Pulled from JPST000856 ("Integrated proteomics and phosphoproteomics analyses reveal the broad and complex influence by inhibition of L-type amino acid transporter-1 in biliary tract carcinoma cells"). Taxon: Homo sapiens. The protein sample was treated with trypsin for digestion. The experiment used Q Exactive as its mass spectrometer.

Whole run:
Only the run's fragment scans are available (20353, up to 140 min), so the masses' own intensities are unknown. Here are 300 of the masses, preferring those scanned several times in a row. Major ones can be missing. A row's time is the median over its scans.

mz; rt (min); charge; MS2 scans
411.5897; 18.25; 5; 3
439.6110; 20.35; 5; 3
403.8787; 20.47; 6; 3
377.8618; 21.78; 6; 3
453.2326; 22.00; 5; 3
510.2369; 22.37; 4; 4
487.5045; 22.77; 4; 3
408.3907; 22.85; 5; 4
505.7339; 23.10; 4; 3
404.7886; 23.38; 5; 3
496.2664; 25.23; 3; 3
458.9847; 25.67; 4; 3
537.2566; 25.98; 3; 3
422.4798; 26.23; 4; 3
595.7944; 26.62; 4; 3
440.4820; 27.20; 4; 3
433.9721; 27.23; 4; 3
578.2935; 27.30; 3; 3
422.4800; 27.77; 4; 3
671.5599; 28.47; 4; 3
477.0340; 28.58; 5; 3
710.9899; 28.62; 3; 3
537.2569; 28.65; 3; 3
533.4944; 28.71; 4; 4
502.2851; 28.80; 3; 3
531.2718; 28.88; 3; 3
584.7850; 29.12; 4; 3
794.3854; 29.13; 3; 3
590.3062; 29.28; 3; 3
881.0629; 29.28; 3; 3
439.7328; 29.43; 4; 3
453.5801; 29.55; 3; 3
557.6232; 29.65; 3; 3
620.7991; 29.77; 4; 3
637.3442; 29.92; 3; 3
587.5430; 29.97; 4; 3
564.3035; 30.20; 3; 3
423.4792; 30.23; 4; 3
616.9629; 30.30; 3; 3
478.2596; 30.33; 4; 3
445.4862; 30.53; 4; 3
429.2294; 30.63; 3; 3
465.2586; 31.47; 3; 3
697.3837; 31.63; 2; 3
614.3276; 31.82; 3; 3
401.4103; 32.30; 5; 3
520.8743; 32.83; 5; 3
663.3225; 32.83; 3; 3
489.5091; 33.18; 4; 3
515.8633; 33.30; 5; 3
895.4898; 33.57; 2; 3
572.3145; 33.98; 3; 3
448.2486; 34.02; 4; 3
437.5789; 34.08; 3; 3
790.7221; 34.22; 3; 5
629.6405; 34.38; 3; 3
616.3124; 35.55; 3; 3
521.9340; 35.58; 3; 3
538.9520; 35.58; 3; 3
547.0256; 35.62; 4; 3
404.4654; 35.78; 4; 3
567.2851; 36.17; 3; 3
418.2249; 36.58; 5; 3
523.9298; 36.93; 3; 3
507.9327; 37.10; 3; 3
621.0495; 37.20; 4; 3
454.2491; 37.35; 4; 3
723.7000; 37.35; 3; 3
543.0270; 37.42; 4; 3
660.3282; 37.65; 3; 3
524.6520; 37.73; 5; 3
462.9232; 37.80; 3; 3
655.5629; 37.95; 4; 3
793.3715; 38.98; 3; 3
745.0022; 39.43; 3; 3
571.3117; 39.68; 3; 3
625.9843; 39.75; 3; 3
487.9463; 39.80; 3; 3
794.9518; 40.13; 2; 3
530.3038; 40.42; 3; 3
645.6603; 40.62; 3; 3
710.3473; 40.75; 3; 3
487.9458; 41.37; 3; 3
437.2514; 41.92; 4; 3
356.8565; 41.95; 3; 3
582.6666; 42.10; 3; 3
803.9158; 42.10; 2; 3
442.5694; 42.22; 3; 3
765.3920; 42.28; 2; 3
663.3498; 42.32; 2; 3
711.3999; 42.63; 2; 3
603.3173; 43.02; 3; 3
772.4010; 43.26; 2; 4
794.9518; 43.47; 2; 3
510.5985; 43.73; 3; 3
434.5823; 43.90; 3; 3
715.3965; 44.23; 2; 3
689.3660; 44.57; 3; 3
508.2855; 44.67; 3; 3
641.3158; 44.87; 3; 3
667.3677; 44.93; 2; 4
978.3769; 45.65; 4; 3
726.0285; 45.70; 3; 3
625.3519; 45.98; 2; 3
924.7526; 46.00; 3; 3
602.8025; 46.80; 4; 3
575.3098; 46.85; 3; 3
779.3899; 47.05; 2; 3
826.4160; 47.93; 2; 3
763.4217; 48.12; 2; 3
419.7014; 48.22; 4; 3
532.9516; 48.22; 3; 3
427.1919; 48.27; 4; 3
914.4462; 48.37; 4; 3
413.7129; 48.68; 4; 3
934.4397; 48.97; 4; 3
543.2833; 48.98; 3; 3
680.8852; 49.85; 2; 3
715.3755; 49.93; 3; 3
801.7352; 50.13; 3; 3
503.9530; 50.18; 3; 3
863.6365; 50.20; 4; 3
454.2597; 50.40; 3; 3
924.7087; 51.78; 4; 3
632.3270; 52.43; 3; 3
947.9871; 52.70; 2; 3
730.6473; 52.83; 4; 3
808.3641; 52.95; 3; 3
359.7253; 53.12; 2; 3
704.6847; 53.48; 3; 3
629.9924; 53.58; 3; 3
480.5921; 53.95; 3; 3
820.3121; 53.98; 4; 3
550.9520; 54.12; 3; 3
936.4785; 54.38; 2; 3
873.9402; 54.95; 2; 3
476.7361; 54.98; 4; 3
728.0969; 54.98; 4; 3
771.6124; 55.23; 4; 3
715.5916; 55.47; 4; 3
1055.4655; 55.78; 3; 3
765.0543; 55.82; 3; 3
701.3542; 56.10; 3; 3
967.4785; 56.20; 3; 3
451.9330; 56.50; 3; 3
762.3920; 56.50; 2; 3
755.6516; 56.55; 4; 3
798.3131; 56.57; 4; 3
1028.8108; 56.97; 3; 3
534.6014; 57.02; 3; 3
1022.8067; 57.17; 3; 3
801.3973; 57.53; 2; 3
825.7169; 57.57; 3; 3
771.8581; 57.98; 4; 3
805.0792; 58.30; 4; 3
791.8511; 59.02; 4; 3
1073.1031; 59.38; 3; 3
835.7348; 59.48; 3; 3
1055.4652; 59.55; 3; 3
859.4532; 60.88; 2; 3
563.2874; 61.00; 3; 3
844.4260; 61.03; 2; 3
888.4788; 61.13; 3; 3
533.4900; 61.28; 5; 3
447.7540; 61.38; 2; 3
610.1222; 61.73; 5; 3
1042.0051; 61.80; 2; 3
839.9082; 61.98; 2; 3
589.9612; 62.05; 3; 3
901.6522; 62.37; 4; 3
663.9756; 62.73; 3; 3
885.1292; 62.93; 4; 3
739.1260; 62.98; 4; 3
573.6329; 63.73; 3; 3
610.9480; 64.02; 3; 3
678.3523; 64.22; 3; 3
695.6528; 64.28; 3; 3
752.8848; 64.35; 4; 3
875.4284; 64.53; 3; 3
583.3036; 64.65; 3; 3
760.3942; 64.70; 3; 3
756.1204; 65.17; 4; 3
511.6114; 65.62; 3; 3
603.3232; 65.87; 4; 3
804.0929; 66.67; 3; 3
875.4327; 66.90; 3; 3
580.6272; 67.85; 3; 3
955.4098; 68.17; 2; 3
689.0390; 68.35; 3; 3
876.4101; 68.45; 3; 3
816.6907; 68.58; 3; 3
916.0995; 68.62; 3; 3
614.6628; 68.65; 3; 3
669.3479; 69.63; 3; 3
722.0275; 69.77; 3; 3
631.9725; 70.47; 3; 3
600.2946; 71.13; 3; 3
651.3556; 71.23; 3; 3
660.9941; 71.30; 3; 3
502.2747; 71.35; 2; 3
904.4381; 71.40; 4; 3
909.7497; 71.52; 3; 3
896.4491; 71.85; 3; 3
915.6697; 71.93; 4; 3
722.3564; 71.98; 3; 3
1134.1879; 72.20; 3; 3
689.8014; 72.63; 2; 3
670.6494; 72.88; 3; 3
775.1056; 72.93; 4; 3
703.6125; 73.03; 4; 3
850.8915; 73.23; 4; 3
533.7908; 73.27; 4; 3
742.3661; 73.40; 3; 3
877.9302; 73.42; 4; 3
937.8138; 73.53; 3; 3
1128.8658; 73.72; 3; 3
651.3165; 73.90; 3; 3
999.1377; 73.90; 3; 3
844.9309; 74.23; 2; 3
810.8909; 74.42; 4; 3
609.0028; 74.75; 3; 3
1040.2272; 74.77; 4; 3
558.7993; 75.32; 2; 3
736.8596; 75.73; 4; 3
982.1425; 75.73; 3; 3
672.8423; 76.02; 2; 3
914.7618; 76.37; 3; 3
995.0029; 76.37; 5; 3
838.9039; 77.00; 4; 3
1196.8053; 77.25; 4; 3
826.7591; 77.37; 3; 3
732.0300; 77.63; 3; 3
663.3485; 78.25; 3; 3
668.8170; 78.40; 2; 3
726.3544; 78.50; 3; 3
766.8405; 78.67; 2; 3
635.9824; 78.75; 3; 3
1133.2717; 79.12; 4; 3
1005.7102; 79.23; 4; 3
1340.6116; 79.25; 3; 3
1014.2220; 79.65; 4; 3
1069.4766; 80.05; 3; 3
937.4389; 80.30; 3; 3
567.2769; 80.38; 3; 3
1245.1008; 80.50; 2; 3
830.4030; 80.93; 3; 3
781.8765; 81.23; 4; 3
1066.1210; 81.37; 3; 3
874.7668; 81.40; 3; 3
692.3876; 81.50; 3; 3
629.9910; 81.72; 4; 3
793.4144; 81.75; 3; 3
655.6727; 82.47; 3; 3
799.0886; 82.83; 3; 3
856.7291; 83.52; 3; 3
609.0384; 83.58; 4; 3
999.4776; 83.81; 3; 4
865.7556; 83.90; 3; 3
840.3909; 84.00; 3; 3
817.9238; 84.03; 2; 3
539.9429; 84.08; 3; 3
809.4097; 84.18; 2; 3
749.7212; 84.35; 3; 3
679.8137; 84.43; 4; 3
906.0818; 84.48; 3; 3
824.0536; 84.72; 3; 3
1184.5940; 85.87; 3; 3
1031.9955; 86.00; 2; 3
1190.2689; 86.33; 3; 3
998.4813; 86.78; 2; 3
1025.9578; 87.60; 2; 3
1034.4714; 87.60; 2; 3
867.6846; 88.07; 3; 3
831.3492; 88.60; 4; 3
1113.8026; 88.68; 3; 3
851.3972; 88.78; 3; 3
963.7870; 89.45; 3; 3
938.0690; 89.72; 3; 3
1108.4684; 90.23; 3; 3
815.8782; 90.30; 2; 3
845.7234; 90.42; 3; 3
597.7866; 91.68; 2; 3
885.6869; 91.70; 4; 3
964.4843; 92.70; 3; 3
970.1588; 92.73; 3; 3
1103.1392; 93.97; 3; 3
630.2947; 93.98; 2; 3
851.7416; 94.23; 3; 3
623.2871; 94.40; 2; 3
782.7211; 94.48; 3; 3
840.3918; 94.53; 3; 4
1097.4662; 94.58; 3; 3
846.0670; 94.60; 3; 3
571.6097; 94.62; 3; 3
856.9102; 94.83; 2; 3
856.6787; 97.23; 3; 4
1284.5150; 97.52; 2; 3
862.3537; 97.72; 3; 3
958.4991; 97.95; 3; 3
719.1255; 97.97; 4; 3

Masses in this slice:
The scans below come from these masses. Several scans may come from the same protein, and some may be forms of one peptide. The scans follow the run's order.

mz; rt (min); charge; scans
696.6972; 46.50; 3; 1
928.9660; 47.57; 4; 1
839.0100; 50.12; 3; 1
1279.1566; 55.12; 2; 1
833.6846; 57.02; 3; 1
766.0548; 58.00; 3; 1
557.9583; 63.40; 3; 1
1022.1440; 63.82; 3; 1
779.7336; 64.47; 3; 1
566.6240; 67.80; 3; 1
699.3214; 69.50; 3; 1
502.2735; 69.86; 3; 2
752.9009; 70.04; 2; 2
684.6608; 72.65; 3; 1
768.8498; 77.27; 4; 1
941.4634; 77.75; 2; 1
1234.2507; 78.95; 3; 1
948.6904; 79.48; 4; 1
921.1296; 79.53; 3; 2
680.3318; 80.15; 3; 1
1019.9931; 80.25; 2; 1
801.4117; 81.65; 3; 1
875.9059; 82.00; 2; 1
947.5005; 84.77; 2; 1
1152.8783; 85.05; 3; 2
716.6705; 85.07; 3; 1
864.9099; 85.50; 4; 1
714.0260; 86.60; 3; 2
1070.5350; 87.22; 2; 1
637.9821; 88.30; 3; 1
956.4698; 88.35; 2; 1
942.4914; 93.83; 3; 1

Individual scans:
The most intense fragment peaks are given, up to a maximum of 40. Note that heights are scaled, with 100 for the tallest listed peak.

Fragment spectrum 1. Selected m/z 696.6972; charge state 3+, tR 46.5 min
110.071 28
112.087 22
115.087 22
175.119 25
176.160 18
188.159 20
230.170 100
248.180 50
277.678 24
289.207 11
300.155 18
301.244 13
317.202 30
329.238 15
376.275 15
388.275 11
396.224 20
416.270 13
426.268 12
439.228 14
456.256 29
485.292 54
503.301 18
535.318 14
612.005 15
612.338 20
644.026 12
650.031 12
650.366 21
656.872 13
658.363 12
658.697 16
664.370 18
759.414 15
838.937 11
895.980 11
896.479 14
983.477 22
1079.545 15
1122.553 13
Fragment annotation: 230.170: whole tag, 485.292: b3-H3PO4+, 317.202: b1+, 456.256: y4+, 175.119: y1+, 112.087: immonium R-NH3, 439.228: y4-NH3+, 416.270: b2+, 1122.553: y10-NH3+, 426.268: b6-H3PO4++, 388.275: a2+, 289.207: a1+
Assignment: [TMT6plex]-SVS[Phospho]PLRPETEARPPSR (high)

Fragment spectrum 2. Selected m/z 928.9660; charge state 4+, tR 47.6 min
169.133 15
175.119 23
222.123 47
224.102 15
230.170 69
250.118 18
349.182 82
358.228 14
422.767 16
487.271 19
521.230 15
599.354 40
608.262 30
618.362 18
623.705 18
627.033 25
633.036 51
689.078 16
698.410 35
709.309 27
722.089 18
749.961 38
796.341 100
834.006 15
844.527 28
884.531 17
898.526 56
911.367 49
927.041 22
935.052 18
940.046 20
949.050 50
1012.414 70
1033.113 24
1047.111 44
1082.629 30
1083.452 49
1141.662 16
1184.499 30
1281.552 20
Fragment annotation: 796.341: y8+, 349.182: y3+, 1012.414: y10+, 230.170: whole tag, 898.526: b10++, 633.036: b11+++, 949.050: b11++, 911.367: y9+, 1083.452: y11+, 1047.111: b13++, 599.354: b10+++, 749.961: b7++, 698.410: b13+++, 1184.499: y12+, 1082.629: b14++, 608.262: y6+, 844.527: b3+, 709.309: y7+, 175.119: y1+, 1281.552: y13+, 940.046: b11-H2O++, 487.271: b2+, 722.089: b14+++, 1141.662: b6+, 422.767: b3++, 834.006: b9++, 521.230: y5+, 358.228: b1+
Assignment: [TMT6plex]-QEK[TMT6plex]PAEK[TMT6plex]PAETPVATS[Phospho]PTATDSTSGDSSR (high); alternatively [TMT6plex]-QEK[TMT6plex]PAEK[TMT6plex]PAETPVAT[Phospho]SPTATDSTSGDSSR (very low)
Same sequence; the site is what is uncertain.

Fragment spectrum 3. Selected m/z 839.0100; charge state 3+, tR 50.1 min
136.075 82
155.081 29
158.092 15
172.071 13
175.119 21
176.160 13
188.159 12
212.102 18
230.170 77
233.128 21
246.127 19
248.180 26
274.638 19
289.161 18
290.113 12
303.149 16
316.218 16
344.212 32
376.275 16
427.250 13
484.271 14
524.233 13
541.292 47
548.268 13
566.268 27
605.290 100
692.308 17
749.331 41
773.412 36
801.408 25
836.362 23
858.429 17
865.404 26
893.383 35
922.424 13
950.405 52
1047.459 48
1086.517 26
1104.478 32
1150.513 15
Fragment annotation: 605.290: b4+, 136.075: immonium Y, 230.170: whole tag, 950.405: y12-H3PO4+, 1047.459: y13-H3PO4+, 541.292: b4-CH4SO+, 749.331: y9-H3PO4+, 893.383: y11-H3PO4+, 1104.478: y14-H3PO4+, 344.212: b1+, 155.081: GP internal, 566.268: y6+, 865.404: b6+, 1086.517: b10-CH4SO+, 801.408: b6-CH4SO+, 836.362: y10-H3PO4+, 175.119: y1+, 289.161: y3+, 212.102: GGP internal, 692.308: y8-H3PO4+, 858.429: b7-CH4SO+, 316.218: a1+, 158.092: y1-NH3+, 1150.513: b10+, 484.271: b3-CH4SO+, 548.268: b3+, 922.424: b7+, 524.233: y13-H3PO4++, 427.250: b2-CH4SO+, 172.071: GN internal
Assignment: [TMT6plex]-NM[Oxidation]GGPYGGGNYGPGGSGGS[Phospho]GGYGGR (high)

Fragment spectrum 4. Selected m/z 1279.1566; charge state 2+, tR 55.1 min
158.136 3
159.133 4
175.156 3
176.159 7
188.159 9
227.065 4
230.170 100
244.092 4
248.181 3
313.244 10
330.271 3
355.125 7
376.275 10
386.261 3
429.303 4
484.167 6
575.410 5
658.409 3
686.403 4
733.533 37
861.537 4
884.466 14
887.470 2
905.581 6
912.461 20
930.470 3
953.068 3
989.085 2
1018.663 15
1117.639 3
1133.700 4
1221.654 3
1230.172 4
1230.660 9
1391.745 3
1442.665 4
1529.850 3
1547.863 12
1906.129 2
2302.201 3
Fragment annotation: 230.170: whole tag, 733.533: y2+, 912.461: b6-H3PO4+, 1018.663: y5+, 1547.863: y10+, 376.275: y1+, 355.125: b3-H3PO4+, 484.167: b4-H3PO4+, 905.581: y4+, 1230.172: precursor-H3PO4++, 686.403: QEAK[TMT6plex] internal, 1133.700: y6+, 227.065: b2-H3PO4+, 1529.850: y10-H2O+, 953.068: y11++
Assignment: [Acetyl]-S[Phospho]DQEAK[TMT6plex]PSTEDLGDK[TMT6plex]K[TMT6plex] (very high)

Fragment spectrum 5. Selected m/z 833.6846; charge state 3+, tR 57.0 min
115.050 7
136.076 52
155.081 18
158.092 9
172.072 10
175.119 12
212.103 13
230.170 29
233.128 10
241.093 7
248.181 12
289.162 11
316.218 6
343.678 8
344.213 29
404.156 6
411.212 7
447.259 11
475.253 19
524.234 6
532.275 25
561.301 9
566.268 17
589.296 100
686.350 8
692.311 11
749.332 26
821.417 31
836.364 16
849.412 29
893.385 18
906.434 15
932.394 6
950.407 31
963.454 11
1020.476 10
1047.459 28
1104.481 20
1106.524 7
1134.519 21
Against scan 3, this peptide measures about 15.98 Da lighter. The peaks in common include scan 3's b1+, y1+, y3+ and y6+. Moved by the same mass: scan 3's b6+ to 849.412, b7+ to 906.434, b10+ to 1134.519.
Fragment annotation: 589.296: b4+, 136.076: immonium Y, 821.417: a6+, 950.407: y12-H3PO4+, 230.170: whole tag, 344.213: b1+, 849.412: b6+, 1047.459: y13-H3PO4+, 749.332: y9-H3PO4+, 532.275: b3+, 1134.519: b10+, 1104.481: y14-H3PO4+, 475.253: b2+, 155.081: GP internal, 893.385: y11-H3PO4+, 566.268: y6+, 836.364: y10-H3PO4+, 906.434: b7+, 212.103: GGP internal, 175.119: y1+, 289.162: y3+, 963.454: b8+, 692.311: y8-H3PO4+, 447.259: a2+, 1020.476: b9+, 172.072: GN internal, 158.092: y1-NH3+, 561.301: a4+, 686.350: b5+, 115.050: GG internal, 1106.524: a10+, 316.218: a1+, 524.234: y13-H3PO4++
Assignment: [TMT6plex]-NMGGPYGGGNYGPGGSGGS[Phospho]GGYGGR (very high)

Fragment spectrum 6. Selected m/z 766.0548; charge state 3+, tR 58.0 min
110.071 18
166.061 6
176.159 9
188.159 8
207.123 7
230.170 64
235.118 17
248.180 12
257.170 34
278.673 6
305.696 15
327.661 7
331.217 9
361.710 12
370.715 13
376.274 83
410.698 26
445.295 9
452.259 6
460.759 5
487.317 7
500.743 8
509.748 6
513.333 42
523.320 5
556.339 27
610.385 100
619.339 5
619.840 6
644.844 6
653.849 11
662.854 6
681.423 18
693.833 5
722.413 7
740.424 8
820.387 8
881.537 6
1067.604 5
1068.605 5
Fragment annotation: 610.385: y3+, 376.274: y1+, 230.170: whole tag, 513.333: y2+, 257.170: y2++, 556.339: b3-H3PO4+, 410.698: b5-H3PO4++, 110.071: immonium H, 681.423: y4+, 235.118: PH internal, 305.696: y3++, 331.217: b1+, 820.387: b5-H3PO4+, 487.317: b2+, 207.123: PH-CO internal, 327.661: b3++, 278.673: b3-H3PO4++, 881.537: y6+, 509.748: b7-H3PO4++, 1068.605: y8+ isotope, 1067.604: y8+
Assignment: [TMT6plex]-TRS[Phospho]PS[Phospho]PTLGESLAPHK[TMT6plex] (moderate); alternatively [TMT6plex]-TRS[Phospho]PSPT[Phospho]LGESLAPHK[TMT6plex] (very low)
Same sequence; the site is what is uncertain.

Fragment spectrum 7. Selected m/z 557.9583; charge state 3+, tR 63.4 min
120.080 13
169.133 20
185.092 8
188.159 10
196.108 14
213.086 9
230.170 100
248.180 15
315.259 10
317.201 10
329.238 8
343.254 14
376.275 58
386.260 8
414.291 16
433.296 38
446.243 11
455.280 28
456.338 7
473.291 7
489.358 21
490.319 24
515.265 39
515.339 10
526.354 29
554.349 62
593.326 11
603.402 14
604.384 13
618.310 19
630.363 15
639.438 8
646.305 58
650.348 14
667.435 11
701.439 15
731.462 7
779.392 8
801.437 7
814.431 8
Fragment annotation: 230.170: whole tag, 554.349: b4-H3PO4+, 376.275: y1+, 433.296: y2+, 455.280: b3-H3PO4+, 650.348: y4+, 593.326: y3+, 667.435: b5-H3PO4+, 386.260: b2+, 329.238: b1+, 779.392: y5+
Assignment: [TMT6plex]-VGS[Phospho]VLQEGC[Carbamidomethyl]GK[TMT6plex] (very high)

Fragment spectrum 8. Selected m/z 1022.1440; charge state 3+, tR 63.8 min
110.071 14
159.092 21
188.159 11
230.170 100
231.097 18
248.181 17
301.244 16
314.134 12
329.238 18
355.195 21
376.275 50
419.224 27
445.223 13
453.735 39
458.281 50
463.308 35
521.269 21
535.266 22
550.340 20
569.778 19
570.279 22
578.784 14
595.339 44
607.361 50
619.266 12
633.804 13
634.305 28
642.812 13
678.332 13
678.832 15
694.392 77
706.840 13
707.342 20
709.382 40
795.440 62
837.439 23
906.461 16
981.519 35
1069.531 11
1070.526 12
Fragment annotation: 230.170: whole tag, 694.392: y5+, 795.440: y6+, 458.281: b2+, 376.275: y1+, 607.361: y4+, 595.339: b3+, 709.382: b4+, 453.735: b6-H3PO4++, 981.519: y7+, 463.308: y2+, 419.224: b5++, 837.439: b5+, 535.266: b7-H3PO4++, 159.092: immonium W, 355.195: b4++, 550.340: y3+, 707.342: b11-H3PO4++ isotope, 329.238: b1+, 231.097: TE internal, 301.244: a1+, 906.461: b6-H3PO4+, 678.832: b10-H3PO4++ isotope, 578.784: b8-H3PO4++, 110.071: immonium H, 642.812: b9-H3PO4++, 678.332: b10-H3PO4++, 706.840: b11-H3PO4++, 1070.526: b7-H3PO4+ isotope, 1069.531: b7-H3PO4+
Assignment: [TMT6plex]-VEHNQS[Phospho]YSQAGITETEWTSGSSK[TMT6plex] (very high)

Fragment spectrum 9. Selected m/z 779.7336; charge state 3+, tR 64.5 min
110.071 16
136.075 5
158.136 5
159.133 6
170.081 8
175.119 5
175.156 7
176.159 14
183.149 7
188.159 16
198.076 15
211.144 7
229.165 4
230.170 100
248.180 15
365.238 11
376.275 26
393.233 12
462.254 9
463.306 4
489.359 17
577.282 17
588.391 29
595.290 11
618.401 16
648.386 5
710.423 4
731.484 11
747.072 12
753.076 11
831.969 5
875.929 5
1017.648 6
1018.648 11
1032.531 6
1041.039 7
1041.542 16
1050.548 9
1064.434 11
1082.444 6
Fragment annotation: 230.170: whole tag, 588.391: y6++, 376.275: y1+, 489.359: y2+, 577.282: b3-H3PO4+, 618.401: y3+, 393.233: b1+, 747.072: precursor-H3PO4+++, 1064.434: b7-H3PO4+, 365.238: a1+, 731.484: y4+, 462.254: b2-H3PO4+, 136.075: immonium Y, 875.929: b11-H3PO4++, 831.969: y10++, 710.423: y8++
Assignment: [TMT6plex]-YS[Phospho]DNEEDSK[TMT6plex]IELK[TMT6plex] (very high)

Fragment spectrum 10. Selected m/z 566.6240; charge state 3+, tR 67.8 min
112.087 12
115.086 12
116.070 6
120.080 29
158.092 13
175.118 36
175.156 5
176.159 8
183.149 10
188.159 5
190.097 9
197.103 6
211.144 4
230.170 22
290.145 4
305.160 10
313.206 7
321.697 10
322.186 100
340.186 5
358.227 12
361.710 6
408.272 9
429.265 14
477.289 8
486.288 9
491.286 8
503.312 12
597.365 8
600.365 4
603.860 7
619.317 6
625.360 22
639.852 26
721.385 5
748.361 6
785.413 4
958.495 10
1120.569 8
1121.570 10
Fragment annotation: 322.186: y2+, 175.118: y1+, 120.080: immonium F, 639.852: b11-H3PO4++, 230.170: whole tag, 625.360: b5-NH3+, 429.265: b3+, 158.092: y1-NH3+, 358.227: b2+, 112.087: immonium R-NH3, 958.495: y8-H3PO4+, 305.160: y2-NH3+, 321.697: b5++, 183.149: PL-CO internal, 486.288: b4+, 491.286: b8++, 619.317: y5-H3PO4+, 361.710: b6-NH3++, 748.361: y6-H3PO4+, 340.186: PLE internal, 211.144: PL internal
Assignment: [TMT6plex]-GAAGRPLELS[Phospho]DFR (very high)

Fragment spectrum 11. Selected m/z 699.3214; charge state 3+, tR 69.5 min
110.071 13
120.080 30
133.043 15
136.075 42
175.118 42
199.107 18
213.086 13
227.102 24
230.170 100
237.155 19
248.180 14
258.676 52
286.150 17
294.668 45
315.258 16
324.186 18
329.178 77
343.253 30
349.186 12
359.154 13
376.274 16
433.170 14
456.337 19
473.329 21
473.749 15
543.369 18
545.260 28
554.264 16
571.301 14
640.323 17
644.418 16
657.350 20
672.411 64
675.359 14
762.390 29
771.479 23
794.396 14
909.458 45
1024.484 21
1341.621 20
Fragment annotation: 230.170: whole tag, 329.178: b4-H3PO4++, 909.458: y7+, 294.668: b3++, 175.118: y1+, 136.075: immonium Y, 120.080: immonium F, 762.390: y6+, 545.260: b8-H3PO4++, 1024.484: y8+, 657.350: b4-H3PO4+, 1341.621: y11+, 237.155: b2++, 286.150: y2-NH3+, 133.043: immonium C(cam), 675.359: y5+, 433.170: PGYD internal, 571.301: b3-NH3+
Assignment: [TMT6plex]-SRDS[Phospho]PGYDFSC[Carbamidomethyl]LVQR (very high)

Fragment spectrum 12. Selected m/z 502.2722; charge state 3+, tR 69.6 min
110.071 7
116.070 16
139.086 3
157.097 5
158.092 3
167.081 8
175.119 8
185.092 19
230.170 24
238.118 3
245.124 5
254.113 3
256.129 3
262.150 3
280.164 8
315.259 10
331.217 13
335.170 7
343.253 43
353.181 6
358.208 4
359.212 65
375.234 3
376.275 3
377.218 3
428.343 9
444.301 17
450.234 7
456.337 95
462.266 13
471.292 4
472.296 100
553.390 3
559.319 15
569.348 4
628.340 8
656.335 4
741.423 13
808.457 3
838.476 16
Fragment annotation: 472.296: b2+, 359.212: b1+, 230.170: whole tag, 185.092: PS internal, 444.301: a2+, 838.476: y8-H3PO4+, 559.319: y5+, 331.217: a1+, 741.423: y7-H3PO4+, 462.266: y4+, 628.340: y6-H3PO4+, 167.081: PS-H2O internal, 175.119: y1+, 280.164: y5++, 245.124: y2-NH3+, 157.097: PS-CO internal, 569.348: b3+, 358.208: y3-NH3+, 375.234: y3+, 158.092: y1-NH3+, 262.150: y2+
Assignment: [TMT6plex]-ELPPLS[Phospho]PSLSR (very high)

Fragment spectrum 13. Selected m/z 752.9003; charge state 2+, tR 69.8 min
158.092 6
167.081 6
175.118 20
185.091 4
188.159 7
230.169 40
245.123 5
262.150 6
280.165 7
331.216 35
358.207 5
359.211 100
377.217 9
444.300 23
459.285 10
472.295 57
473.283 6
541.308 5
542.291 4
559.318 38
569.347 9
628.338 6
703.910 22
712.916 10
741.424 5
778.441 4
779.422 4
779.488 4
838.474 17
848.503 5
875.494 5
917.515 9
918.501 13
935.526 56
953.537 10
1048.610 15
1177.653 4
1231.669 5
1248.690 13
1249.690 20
The same neutral mass as scan 12, at another charge and at about the same time. Recurring here: that scan's b1+, b2+, b3+, y1+, y2+, y5+ and y5++.
Fragment annotation: 359.211: b1+, 472.295: b2+, 935.526: y9-H3PO4+, 230.169: whole tag, 559.318: y5+, 331.216: a1+, 444.300: a2+, 703.910: precursor-H3PO4++, 175.118: y1+, 838.474: y8-H3PO4+, 1048.610: y10-H3PO4+, 569.347: b3+, 280.165: y5++, 628.338: y6-H3PO4+, 167.081: PS-H2O internal, 262.150: y2+, 158.092: y1-NH3+, 848.503: b6-H3PO4+, 245.123: y2-NH3+, 358.207: y3-NH3+, 541.308: y5-H2O+, 741.424: y7-H3PO4+, 185.091: PS internal, 779.488: b5+, 542.291: y5-NH3+
Assignment: [TMT6plex]-ELPPLS[Phospho]PSLSR (very high)

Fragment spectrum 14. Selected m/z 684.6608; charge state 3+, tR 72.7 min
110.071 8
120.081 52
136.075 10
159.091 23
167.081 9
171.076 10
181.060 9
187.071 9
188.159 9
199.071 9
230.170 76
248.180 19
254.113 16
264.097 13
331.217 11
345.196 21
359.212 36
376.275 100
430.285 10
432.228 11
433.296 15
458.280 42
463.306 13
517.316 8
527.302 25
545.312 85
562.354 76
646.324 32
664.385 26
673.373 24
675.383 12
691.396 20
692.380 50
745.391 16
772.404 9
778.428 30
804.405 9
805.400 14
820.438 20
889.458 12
Fragment annotation: 376.275: y1+, 545.312: b3+, 562.354: y2+, 230.170: whole tag, 120.081: immonium F, 692.380: b4+, 458.280: b2+, 359.212: b1+, 778.428: y4+, 664.385: a4+, 527.302: b3-H2O+, 159.091: immonium W, 820.438: b5+, 691.396: y3+, 889.458: b6-H3PO4+, 331.217: a1+, 430.285: a2+, 187.071: GE internal, 517.316: a3+
Assignment: [TMT6plex]-EVSFQS[Phospho]TGESEWK[TMT6plex] (low); alternatively [TMT6plex]-EVSFQST[Phospho]GESEWK[TMT6plex] (very low)
Same sequence; the site is what is uncertain.

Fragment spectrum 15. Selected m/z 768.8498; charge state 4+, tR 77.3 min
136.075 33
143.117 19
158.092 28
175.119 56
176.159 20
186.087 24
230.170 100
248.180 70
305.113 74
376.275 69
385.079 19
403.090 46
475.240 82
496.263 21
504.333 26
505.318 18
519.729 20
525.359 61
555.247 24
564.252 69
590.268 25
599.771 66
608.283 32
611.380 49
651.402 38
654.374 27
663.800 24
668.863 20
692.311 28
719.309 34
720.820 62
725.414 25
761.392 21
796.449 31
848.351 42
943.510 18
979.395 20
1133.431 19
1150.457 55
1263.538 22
Fragment annotation: 230.170: whole tag, 376.275: y1+, 136.075: immonium Y, 796.449: b6+, 654.374: b4+, 725.414: b5+, 761.392: y5-NH3+
Assignment: [TMT6plex]-SHTVAAQLENY[Phospho]GM[Oxidation]PFS[Phospho]RTEDGK[TMT6plex] (very low); alternatively [TMT6plex]-SHTVAAQLENYGM[Oxidation]PFS[Phospho]RT[Phospho]EDGK[TMT6plex] (very low); alternatively [TMT6plex]-SHTVAAQLENY[Phospho]GM[Oxidation]PFSRT[Phospho]EDGK[TMT6plex] (very low)
Same sequence; the site is what is uncertain.

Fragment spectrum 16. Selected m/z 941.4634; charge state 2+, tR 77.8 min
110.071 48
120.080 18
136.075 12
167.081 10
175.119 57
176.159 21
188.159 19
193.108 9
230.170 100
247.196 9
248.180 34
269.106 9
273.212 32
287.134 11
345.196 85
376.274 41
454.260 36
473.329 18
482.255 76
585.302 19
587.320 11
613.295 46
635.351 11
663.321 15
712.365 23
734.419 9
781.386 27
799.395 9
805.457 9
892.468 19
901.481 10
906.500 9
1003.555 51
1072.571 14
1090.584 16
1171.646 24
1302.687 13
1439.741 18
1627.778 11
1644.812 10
Fragment annotation: 230.170: whole tag, 345.196: b1+, 482.255: b2+, 175.119: y1+, 1003.555: y9+, 110.071: immonium H, 613.295: b3+, 454.260: a2+, 781.386: b5-H3PO4+, 1171.646: y11-H3PO4+, 712.365: b4+, 892.468: precursor-H3PO4++, 585.302: a3+, 1439.741: y13-H3PO4+, 120.080: immonium F, 1072.571: y10-H3PO4+, 1302.687: y12-H3PO4+, 287.134: y2-NH3+, 635.351: y5+, 587.320: PTAVAF internal, 805.457: y7+, 734.419: y6+, 906.500: y8+, 269.106: HM internal
Assignment: [TMT6plex]-DHMVS[Phospho]PTAVAFLER (very high)

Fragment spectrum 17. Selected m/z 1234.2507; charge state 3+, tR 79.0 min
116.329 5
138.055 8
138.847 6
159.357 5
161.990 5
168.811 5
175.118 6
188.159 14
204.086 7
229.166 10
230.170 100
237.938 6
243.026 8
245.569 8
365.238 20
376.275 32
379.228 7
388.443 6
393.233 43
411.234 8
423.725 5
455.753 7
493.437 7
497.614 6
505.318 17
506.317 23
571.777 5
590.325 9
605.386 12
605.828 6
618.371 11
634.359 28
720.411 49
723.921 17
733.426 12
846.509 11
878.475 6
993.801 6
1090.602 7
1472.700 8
Fragment annotation: 230.170: whole tag, 720.411: b4+, 393.233: b1+, 376.275: y1+, 634.359: y3+, 506.317: b2+, 365.238: a1+, 505.318: y2+, 723.921: b9++, 733.426: y4+, 605.386: b3+, 846.509: y5+, 618.371: b7++, 878.475: b6+
Assignment: [TMT6plex]-YLVDGTK[TMT6plex]PNAGSEEIS[Phospho]S[Phospho]EDDELVEEK[TMT6plex] (very low); alternatively [TMT6plex]-YLVDGTK[TMT6plex]PNAGS[Phospho]EEISS[Phospho]EDDELVEEK[TMT6plex] (very low); alternatively [TMT6plex]-YLVDGTK[TMT6plex]PNAGS[Phospho]EEIS[Phospho]SEDDELVEEK[TMT6plex] (very low)
Same sequence; the site is what is uncertain.

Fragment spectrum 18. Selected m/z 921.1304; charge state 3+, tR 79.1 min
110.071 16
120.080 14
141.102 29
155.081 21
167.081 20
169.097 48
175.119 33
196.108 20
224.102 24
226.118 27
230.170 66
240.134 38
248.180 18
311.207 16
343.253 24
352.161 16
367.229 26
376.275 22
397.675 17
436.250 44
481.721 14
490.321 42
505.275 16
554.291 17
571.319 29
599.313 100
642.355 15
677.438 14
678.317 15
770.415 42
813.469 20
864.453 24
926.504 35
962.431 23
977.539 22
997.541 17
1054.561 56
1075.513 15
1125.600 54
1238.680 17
Fragment annotation: 599.313: y5+, 175.119: y1+, 864.453: y8+, 962.431: b7+, 1075.513: b8+
Assignment: [TMT6plex]-M[Oxidation]DSNTAPLGPSC[Carbamidomethyl]PQPPPAPQPQAR at M+2 (low)

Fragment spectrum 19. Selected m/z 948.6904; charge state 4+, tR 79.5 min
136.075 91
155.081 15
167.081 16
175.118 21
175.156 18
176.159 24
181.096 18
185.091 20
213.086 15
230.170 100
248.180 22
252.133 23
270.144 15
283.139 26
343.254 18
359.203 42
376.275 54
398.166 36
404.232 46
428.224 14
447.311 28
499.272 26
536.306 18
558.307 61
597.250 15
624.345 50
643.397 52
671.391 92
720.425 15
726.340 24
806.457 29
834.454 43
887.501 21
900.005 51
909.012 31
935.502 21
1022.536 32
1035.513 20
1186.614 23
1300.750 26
Fragment annotation: 230.170: whole tag, 671.391: b5+, 136.075: immonium Y, 558.307: b4+, 643.397: a5+, 624.345: y6-H3PO4+, 404.232: b2+, 834.454: b6+, 359.203: y3+, 398.166: PGQD internal, 1022.536: b8+, 806.457: a6+, 283.139: PGQ internal, 252.133: PTA-H2O internal, 935.502: b7+, 175.118: y1+, 270.144: PTA internal, 428.224: y4-H3PO4+
Assignment: [TMT6plex]-SSPGLYTSPGQDSLQPTAVSPPYGGDIS[Phospho]PVS[Phospho]PSR at M+1 (low); alternatively [TMT6plex]-SSPGLYTSPGQDSLQPTAVS[Phospho]PPYGGDISPVS[Phospho]PSR at M+1 (very low); alternatively [TMT6plex]-SSPGLYTSPGQDSLQPTAVSPPY[Phospho]GGDISPVS[Phospho]PSR at M+1 (very low)
Same sequence; the site is what is uncertain.

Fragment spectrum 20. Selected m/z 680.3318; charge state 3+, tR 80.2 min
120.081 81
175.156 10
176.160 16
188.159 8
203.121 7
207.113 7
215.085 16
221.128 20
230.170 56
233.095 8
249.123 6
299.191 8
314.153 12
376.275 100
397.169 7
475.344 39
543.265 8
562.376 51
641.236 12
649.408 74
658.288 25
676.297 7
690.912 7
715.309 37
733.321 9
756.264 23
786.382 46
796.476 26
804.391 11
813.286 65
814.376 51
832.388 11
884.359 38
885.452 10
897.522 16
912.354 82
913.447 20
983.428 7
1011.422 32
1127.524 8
Fragment annotation: 376.275: y1+, 912.354: b6+, 120.081: immonium F, 649.408: y4+, 813.286: b5+, 230.170: whole tag, 814.376: b6-H3PO4+, 562.376: y3+, 475.344: y2+, 884.359: a6+, 715.309: b5-H3PO4+, 1011.422: b7+, 796.476: y5+, 658.288: b4-H3PO4+, 756.264: b4+, 221.128: TF-CO internal, 913.447: b7-H3PO4+, 215.085: MT-H2O internal, 897.522: y6+, 641.236: b3+, 543.265: b3-H3PO4+, 233.095: MT internal, 397.169: b1+, 983.428: a7+, 249.123: TF internal
Assignment: [TMT6plex]-S[Phospho]EDDGVVMTFSSVK[TMT6plex] (very high)

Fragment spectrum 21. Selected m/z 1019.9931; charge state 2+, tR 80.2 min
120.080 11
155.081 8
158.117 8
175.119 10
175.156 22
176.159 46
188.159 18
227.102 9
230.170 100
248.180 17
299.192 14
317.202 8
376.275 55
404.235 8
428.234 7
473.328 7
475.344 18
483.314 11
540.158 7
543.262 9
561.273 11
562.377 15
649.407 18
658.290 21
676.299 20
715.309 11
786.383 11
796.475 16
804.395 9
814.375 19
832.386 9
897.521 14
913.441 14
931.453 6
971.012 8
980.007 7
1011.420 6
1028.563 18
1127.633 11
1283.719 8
Same neutral mass as scan 20, at another charge and at about the same time. Shared peaks include scan 20's b7+, y1+, y2+, y3+, y4+, y5+ and y6+.
Fragment annotation: 230.170: whole tag, 376.275: y1+, 658.290: b4-H3PO4+, 814.375: b6-H3PO4+, 649.407: y4+, 1028.563: y7+, 475.344: y2+, 796.475: y5+, 562.377: y3+, 897.521: y6+, 913.441: b7-H3PO4+, 1127.633: y8+, 715.309: b5-H3PO4+, 120.080: immonium F, 543.262: b3-H3PO4+, 1283.719: y10+, 971.012: precursor-H3PO4++, 428.234: b2-H3PO4+, 1011.420: b7+
Assignment: [TMT6plex]-S[Phospho]EDDGVVMTFSSVK[TMT6plex] (very high)

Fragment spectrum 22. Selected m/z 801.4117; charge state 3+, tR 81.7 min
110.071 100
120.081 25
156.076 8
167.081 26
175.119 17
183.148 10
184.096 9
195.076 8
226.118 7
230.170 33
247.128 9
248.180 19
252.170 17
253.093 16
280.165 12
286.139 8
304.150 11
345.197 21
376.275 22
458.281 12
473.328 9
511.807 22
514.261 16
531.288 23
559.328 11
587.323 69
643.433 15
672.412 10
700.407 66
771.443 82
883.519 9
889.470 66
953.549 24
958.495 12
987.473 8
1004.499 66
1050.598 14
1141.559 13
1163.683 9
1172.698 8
Fragment annotation: 110.071: immonium H, 771.443: b5+, 587.323: b3+, 889.470: y9+, 700.407: b4+, 230.170: whole tag, 953.549: b7-H3PO4+, 531.288: y5+, 345.197: b1+, 175.119: y1+, 514.261: y5-NH3+, 1050.598: b8-H3PO4+, 458.281: b2+, 559.328: a3+, 672.412: a4+, 1163.683: b9-H3PO4+
Assignment: [TMT6plex]-DLELALS[Phospho]PIHNSSALPTTGR at M+1 (high)

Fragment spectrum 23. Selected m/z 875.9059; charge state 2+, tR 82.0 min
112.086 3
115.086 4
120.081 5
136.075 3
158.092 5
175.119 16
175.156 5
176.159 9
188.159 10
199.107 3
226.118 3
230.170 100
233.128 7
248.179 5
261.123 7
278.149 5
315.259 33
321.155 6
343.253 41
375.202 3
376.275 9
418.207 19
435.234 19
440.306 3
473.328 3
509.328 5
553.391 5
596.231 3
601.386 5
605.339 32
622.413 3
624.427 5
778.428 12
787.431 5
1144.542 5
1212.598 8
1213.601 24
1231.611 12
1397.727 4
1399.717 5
Fragment annotation: 230.170: whole tag, 343.253: b1+, 315.259: a1+, 605.339: y5+, 418.207: y3-NH3+, 435.234: y3+, 175.119: y1+, 233.128: PY-CO internal, 261.123: PY internal, 321.155: y2-NH3+, 509.328: b3-H3PO4+, 158.092: y1-NH3+, 440.306: b2+, 622.413: b4-H3PO4+, 112.086: immonium R-NH3, 136.075: immonium Y
Assignment: [TMT6plex]-LPS[Phospho]LS[Phospho]GSDGIPYR (low); alternatively [TMT6plex]-LPS[Phospho]LSGS[Phospho]DGIPYR (low)
Same sequence; the site is what is uncertain.

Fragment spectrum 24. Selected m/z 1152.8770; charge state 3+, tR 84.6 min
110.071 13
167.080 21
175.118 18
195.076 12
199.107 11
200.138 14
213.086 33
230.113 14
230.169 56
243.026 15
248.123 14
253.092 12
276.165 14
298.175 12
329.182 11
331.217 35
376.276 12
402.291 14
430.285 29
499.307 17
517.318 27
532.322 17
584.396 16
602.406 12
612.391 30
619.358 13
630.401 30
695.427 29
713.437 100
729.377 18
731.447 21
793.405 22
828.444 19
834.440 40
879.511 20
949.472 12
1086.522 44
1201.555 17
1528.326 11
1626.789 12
Fragment annotation: 713.437: b5-H2O+, 230.169: whole tag, 1086.522: y9+, 834.440: y7+, 331.217: b1+, 213.086: PD internal, 612.391: b4-H2O+, 630.401: b4+, 430.285: b2+, 517.318: b3+, 731.447: b5+, 175.118: y1+, 532.322: y4+, 499.307: b3-H2O+, 1201.555: y10+, 402.291: a2+, 230.113: TQ internal, 619.358: y5+, 110.071: immonium H, 602.406: a4+, 253.092: DH internal, 298.175: SPL internal, 949.472: y8+, 329.182: TQV internal, 199.107: TP internal
Assignment: [TMT6plex]-TVSLTPS[Phospho]PTTQVET[Phospho]PDLVDHDNTSPLFR (low); alternatively [TMT6plex]-TVSLTPS[Phospho]PTT[Phospho]QVETPDLVDHDNTSPLFR (very low); alternatively [TMT6plex]-TVSLTPS[Phospho]PT[Phospho]TQVETPDLVDHDNTSPLFR (very low); alternatively [TMT6plex]-TVSLT[Phospho]PS[Phospho]PTTQVETPDLVDHDNTSPLFR (very low)
Same sequence; the site is what is uncertain.

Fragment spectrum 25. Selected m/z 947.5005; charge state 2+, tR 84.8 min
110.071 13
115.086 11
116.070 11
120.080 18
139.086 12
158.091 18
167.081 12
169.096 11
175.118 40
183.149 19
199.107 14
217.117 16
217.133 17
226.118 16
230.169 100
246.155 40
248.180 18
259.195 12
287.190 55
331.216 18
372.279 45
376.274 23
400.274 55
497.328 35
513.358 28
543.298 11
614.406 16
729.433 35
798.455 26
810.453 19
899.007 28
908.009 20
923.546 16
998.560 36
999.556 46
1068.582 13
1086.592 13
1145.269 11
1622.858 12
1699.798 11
Fragment annotation: 230.169: whole tag, 400.274: b2+, 287.190: b1+, 372.279: a2+, 175.118: y1+, 246.155: y2+, 998.560: y10+, 729.433: b5+, 513.358: b3+, 798.455: b6-H3PO4+, 158.091: y1-NH3+, 614.406: b4+, 259.195: a1+, 169.096: PA internal
Assignment: [TMT6plex]-GLLTDS[Phospho]PAATVLAEAR (very high)

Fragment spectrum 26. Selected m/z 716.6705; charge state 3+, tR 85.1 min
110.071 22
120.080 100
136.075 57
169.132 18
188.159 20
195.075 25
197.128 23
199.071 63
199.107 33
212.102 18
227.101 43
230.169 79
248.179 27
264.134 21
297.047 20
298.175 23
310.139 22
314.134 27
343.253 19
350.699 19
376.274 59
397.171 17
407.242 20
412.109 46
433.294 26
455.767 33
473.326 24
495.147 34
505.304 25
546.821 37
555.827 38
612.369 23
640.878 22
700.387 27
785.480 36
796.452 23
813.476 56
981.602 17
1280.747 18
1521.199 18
Fragment annotation: 120.080: immonium F, 230.169: whole tag, 813.476: b5+, 412.109: y3+, 227.101: PE internal, 555.827: b8++, 546.821: b8-H2O++, 785.480: a5+, 495.147: y4-H3PO4+, 199.107: PE-CO internal, 455.767: b6++, 700.387: b4+, 314.134: y3-H3PO4+, 505.304: b7++, 298.175: PVT internal, 796.452: b5-NH3+, 197.128: PV internal, 612.369: b9++, 640.878: b10++, 407.242: b5++, 297.047: y2-H2O+, 350.699: b4++, 1280.747: b10+, 169.132: PV-CO internal
Assignment: [TMT6plex]-RNEALPVTLGFQT[Phospho]PES[Phospho] (very high)

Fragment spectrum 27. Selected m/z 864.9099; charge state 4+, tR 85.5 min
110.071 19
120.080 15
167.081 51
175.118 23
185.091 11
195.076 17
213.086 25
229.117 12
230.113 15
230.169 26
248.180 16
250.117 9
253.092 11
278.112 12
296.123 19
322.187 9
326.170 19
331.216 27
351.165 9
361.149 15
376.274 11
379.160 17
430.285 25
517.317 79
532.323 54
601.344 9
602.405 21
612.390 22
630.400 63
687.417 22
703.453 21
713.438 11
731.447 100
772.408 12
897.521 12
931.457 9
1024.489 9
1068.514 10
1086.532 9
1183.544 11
Fragment annotation: 731.447: b5+, 517.317: b3+, 630.400: b4+, 532.323: y4+, 331.216: b1+, 230.169: whole tag, 430.285: b2+, 213.086: PD internal, 175.118: y1+, 612.390: b4-H2O+, 602.405: a4+, 703.453: a5+, 110.071: immonium H, 326.170: PDL internal, 230.113: TQ internal, 120.080: immonium F, 897.521: b7-H3PO4+, 229.117: VE internal, 713.438: b5-H2O+, 1183.544: y10-H3PO4+, 185.091: PD-CO internal, 253.092: DH internal, 1068.514: y9-H3PO4+, 931.457: y8-H3PO4+, 322.187: y2+, 601.344: y5-H3PO4+
Assignment: [TMT6plex]-TVSLTPS[Phospho]PTTQVETPDLVDHDNTS[Phospho]PLFR (low); alternatively [TMT6plex]-TVSLTPSPTTQVET[Phospho]PDLVDHDNTS[Phospho]PLFR (very low)
Same sequence; the site is what is uncertain.

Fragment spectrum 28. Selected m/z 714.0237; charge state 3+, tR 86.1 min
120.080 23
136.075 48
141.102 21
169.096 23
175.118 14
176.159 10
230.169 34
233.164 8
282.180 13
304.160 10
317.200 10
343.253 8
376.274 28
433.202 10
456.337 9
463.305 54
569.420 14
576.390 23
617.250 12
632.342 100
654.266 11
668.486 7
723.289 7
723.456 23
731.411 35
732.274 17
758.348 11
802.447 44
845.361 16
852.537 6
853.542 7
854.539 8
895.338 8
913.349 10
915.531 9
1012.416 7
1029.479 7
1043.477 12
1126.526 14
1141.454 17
Fragment annotation: 463.305: y2+, 136.075: immonium Y, 230.169: whole tag, 376.274: y1+, 120.080: immonium F, 723.456: y4+, 576.390: y3+, 1141.454: b8+, 1043.477: b8-H3PO4+, 758.348: b5-H3PO4+, 654.266: b3+, 913.349: b6+, 895.338: b6-H2O+, 1012.416: b7+, 723.289: b4-H2O+
Assignment: [TMT6plex]-S[Phospho]QESDGVEYIFISK[TMT6plex] (low); alternatively [TMT6plex]-SQES[Phospho]DGVEYIFISK[TMT6plex] (low)
Same sequence; the site is what is uncertain.

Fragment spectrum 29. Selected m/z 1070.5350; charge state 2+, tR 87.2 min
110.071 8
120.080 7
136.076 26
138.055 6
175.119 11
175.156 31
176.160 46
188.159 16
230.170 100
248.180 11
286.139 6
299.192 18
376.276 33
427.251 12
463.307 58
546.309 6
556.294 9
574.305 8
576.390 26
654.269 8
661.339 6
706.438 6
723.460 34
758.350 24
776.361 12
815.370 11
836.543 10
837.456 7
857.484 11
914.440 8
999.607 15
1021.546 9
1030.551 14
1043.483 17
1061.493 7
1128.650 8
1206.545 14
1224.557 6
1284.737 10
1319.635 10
Fragment annotation: 230.170: whole tag, 463.307: y2+, 723.460: y4+, 376.276: y1+, 576.390: y3+, 136.076: immonium Y, 758.350: b5-H3PO4+, 1043.483: b8-H3PO4+, 999.607: y6+, 1206.545: b9-H3PO4+, 427.251: b2-H3PO4+, 815.370: b6-H3PO4+, 836.543: y5+, 1319.635: b10-H3PO4+, 1284.737: y9+, 1021.546: precursor-H3PO4++, 556.294: b3-H3PO4+, 914.440: b7-H3PO4+, 654.269: b3+, 1128.650: y7+, 120.080: immonium F, 706.438: y4-NH3+, 286.139: GVE internal
Assignment: [TMT6plex]-S[Phospho]QESDGVEYIFISK[TMT6plex] (very high)

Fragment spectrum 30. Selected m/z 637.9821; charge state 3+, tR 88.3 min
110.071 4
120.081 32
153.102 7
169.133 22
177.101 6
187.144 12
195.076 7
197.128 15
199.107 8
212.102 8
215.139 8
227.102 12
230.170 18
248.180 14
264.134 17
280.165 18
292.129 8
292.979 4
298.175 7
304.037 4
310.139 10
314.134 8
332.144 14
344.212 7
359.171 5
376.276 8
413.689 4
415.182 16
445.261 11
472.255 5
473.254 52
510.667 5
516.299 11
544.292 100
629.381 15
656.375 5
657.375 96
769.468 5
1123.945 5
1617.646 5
Fragment annotation: 544.292: b3+, 657.375: b4+, 473.254: b2+, 120.081: immonium F, 169.133: PV-CO internal, 280.165: PVT-H2O internal, 230.170: whole tag, 415.182: y4-H3PO4+, 629.381: a4+, 197.128: PV internal, 332.144: y3+, 187.144: TL-CO internal, 227.102: PE internal, 445.261: a2+, 516.299: a3+, 215.139: TL internal, 199.107: PE-CO internal, 314.134: y3-H2O+, 344.212: b1+, 298.175: PVT internal
Assignment: [TMT6plex]-NEALPVTLGFQT[Phospho]PES (moderate); alternatively [TMT6plex]-NEALPVT[Phospho]LGFQTPES (very low)
Same sequence; the site is what is uncertain.

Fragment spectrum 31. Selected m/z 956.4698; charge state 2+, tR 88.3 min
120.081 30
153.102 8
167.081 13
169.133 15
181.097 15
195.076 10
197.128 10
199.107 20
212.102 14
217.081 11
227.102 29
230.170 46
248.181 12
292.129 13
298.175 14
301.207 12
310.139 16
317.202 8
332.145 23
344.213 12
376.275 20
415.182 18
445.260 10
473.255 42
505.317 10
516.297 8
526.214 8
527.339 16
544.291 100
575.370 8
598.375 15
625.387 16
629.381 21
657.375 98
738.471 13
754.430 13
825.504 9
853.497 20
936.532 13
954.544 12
Fragment annotation: 544.291: b3+, 657.375: b4+, 230.170: whole tag, 473.255: b2+, 120.081: immonium F, 227.102: PE internal, 332.145: y3+, 629.381: a4+, 199.107: PE-CO internal, 853.497: b6+, 415.182: y4-H3PO4+, 169.133: PV-CO internal, 298.175: PVT internal, 936.532: b7-H2O+, 754.430: b5+, 954.544: b7+, 344.213: b1+, 217.081: y2-H2O+, 197.128: PV internal, 445.260: a2+, 825.504: a6+, 516.297: a3+
Assignment: [TMT6plex]-NEALPVTLGFQT[Phospho]PES (very high)

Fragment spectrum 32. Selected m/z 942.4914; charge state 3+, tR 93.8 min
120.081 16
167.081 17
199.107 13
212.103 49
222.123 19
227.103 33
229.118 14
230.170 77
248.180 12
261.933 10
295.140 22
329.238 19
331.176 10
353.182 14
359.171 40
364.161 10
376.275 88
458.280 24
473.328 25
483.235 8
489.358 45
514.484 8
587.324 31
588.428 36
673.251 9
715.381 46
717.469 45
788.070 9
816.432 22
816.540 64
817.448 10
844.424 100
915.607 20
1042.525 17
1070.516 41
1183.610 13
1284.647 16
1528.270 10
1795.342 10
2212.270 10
Fragment annotation: 844.424: b5+, 376.275: y1+, 230.170: whole tag, 816.540: y5+, 212.103: PN internal, 715.381: b4+, 717.469: y4+, 489.358: y2+, 1070.516: b7+, 359.171: PNF internal, 588.428: y3+, 227.103: EP internal, 587.324: b3+, 458.280: b2+, 816.432: a5+, 915.607: y6+, 329.238: b1+, 1042.525: a7+, 120.081: immonium F, 1284.647: b9+, 229.118: VE internal, 199.107: EP-CO internal, 1183.610: b8+
Assignment: [TMT6plex]-VEEQEPELTST[Phospho]PNFVVEVIK[TMT6plex] (high); alternatively [TMT6plex]-VEEQEPELTS[Phospho]TPNFVVEVIK[TMT6plex] (very low)
Same sequence; the site is what is uncertain.

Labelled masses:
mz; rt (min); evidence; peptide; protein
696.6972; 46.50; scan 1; [TMT6plex]-SVS[Phospho]PLRPETEARPPSR; SYNPO
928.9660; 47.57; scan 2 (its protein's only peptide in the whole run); [TMT6plex]-QEK[TMT6plex]PAEK[TMT6plex]PAETPVATS[Phospho]PTATDSTSGDSSR (site uncertain); RAD23B (rests on one peptide)
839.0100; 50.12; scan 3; [TMT6plex]-NM[Oxidation]GGPYGGGNYGPGGSGGS[Phospho]GGYGGR; HNRNPA2B1
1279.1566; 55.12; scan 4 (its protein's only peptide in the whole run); [Acetyl]-S[Phospho]DQEAK[TMT6plex]PSTEDLGDK[TMT6plex]K[TMT6plex]; SUMO1 (rests on one peptide)
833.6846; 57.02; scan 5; [TMT6plex]-NMGGPYGGGNYGPGGSGGS[Phospho]GGYGGR; HNRNPA2B1
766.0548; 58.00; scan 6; [TMT6plex]-TRS[Phospho]PS[Phospho]PTLGESLAPHK[TMT6plex] (site uncertain); PHLDB1
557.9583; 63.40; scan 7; [TMT6plex]-VGS[Phospho]VLQEGC[Carbamidomethyl]GK[TMT6plex]; SDHA (or a close relative)
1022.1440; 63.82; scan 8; [TMT6plex]-VEHNQS[Phospho]YSQAGITETEWTSGSSK[TMT6plex]; TMPO
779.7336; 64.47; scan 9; [TMT6plex]-YS[Phospho]DNEEDSK[TMT6plex]IELK[TMT6plex]; TMPO
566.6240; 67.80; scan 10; [TMT6plex]-GAAGRPLELS[Phospho]DFR; TMPO
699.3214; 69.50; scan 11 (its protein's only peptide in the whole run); [TMT6plex]-SRDS[Phospho]PGYDFSC[Carbamidomethyl]LVQR; SCAP (rests on one peptide)
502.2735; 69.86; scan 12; [TMT6plex]-ELPPLS[Phospho]PSLSR; PHLDB1
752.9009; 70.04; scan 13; [TMT6plex]-ELPPLS[Phospho]PSLSR; PHLDB1
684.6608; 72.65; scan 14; [TMT6plex]-EVSFQS[Phospho]TGESEWK[TMT6plex] (site uncertain); C1QBP
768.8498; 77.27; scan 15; [TMT6plex]-SHTVAAQLENY[Phospho]GM[Oxidation]PFS[Phospho]RTEDGK[TMT6plex] (only a guess); SDHA, if the peptide is right
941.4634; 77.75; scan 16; [TMT6plex]-DHMVS[Phospho]PTAVAFLER; STX10
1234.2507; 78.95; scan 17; [TMT6plex]-YLVDGTK[TMT6plex]PNAGSEEIS[Phospho]S[Phospho]EDDELVEEK[TMT6plex] (site uncertain); AATF
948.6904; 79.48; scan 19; [TMT6plex]-SSPGLYTSPGQDSLQPTAVSPPYGGDIS[Phospho]PVS[Phospho]PSR at M+1 (uncertain); SYNPO (or a close relative), if the peptide is right
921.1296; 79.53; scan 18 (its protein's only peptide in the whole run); [TMT6plex]-M[Oxidation]DSNTAPLGPSC[Carbamidomethyl]PQPPPAPQPQAR at M+2 (uncertain); WFS1, if the peptide is right (rests on one peptide)
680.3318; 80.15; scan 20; [TMT6plex]-S[Phospho]EDDGVVMTFSSVK[TMT6plex]; AATF
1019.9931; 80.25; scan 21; [TMT6plex]-S[Phospho]EDDGVVMTFSSVK[TMT6plex]; AATF
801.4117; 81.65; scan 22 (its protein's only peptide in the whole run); [TMT6plex]-DLELALS[Phospho]PIHNSSALPTTGR at M+1; MASTL (rests on one peptide)
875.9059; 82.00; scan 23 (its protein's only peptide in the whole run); [TMT6plex]-LPS[Phospho]LS[Phospho]GSDGIPYR (site uncertain); EPHA1 (rests on one peptide)
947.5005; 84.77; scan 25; [TMT6plex]-GLLTDS[Phospho]PAATVLAEAR; PHLDB1
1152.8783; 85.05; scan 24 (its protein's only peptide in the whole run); [TMT6plex]-TVSLTPS[Phospho]PTTQVET[Phospho]PDLVDHDNTSPLFR (only a guess); PTPN12, if the peptide is right (rests on one peptide)
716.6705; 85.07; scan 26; [TMT6plex]-RNEALPVTLGFQT[Phospho]PES[Phospho]; CKAP2L
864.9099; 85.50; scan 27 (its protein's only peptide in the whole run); [TMT6plex]-TVSLTPS[Phospho]PTTQVETPDLVDHDNTS[Phospho]PLFR (uncertain); PTPN12, if the peptide is right (rests on one peptide)
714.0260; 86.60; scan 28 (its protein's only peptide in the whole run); [TMT6plex]-S[Phospho]QESDGVEYIFISK[TMT6plex] (site uncertain); MPP7 (rests on one peptide)
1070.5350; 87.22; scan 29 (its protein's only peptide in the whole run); [TMT6plex]-S[Phospho]QESDGVEYIFISK[TMT6plex]; MPP7 (rests on one peptide)
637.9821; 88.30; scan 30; [TMT6plex]-NEALPVTLGFQT[Phospho]PES (site uncertain); CKAP2L
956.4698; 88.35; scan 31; [TMT6plex]-NEALPVTLGFQT[Phospho]PES; CKAP2L
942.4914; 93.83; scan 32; [TMT6plex]-VEEQEPELTST[Phospho]PNFVVEVIK[TMT6plex] (site uncertain); C1QBP

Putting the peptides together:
- Scans 6, 12, 13 and 25: 3 peptides of Pleckstrin homology-like domain family B member 1 (PHLDB1, Q86UU1). These scans cover residues 329-344, 456-466 and 516-531 of its 1377 residues.
- Scans 8, 9 and 10: 3 peptides of Lamina-associated polypeptide 2, isoforms beta/gamma (TMPO, P42167). These scans cover residues 183-195, 217-239 and 369-381 of its 454 residues.
- Scans 14 and 32: 2 peptides of Complement component 1 Q subcomponent-binding protein, mitochondrial (C1QBP, Q07021). These scans cover residues 155-174 and 208-220 of its 282 residues.
- Scans 17, 20 and 21: 2 peptides of Protein AATF (AATF, Q9NY61). These scans cover residues 203-216 and 305-330 of its 560 residues.
- Scans 26, 30 and 31: 2 peptides of Cytoskeleton-associated protein 2-like (CKAP2L, Q8IYA6). These scans cover residues 730-745 of its 745 residues.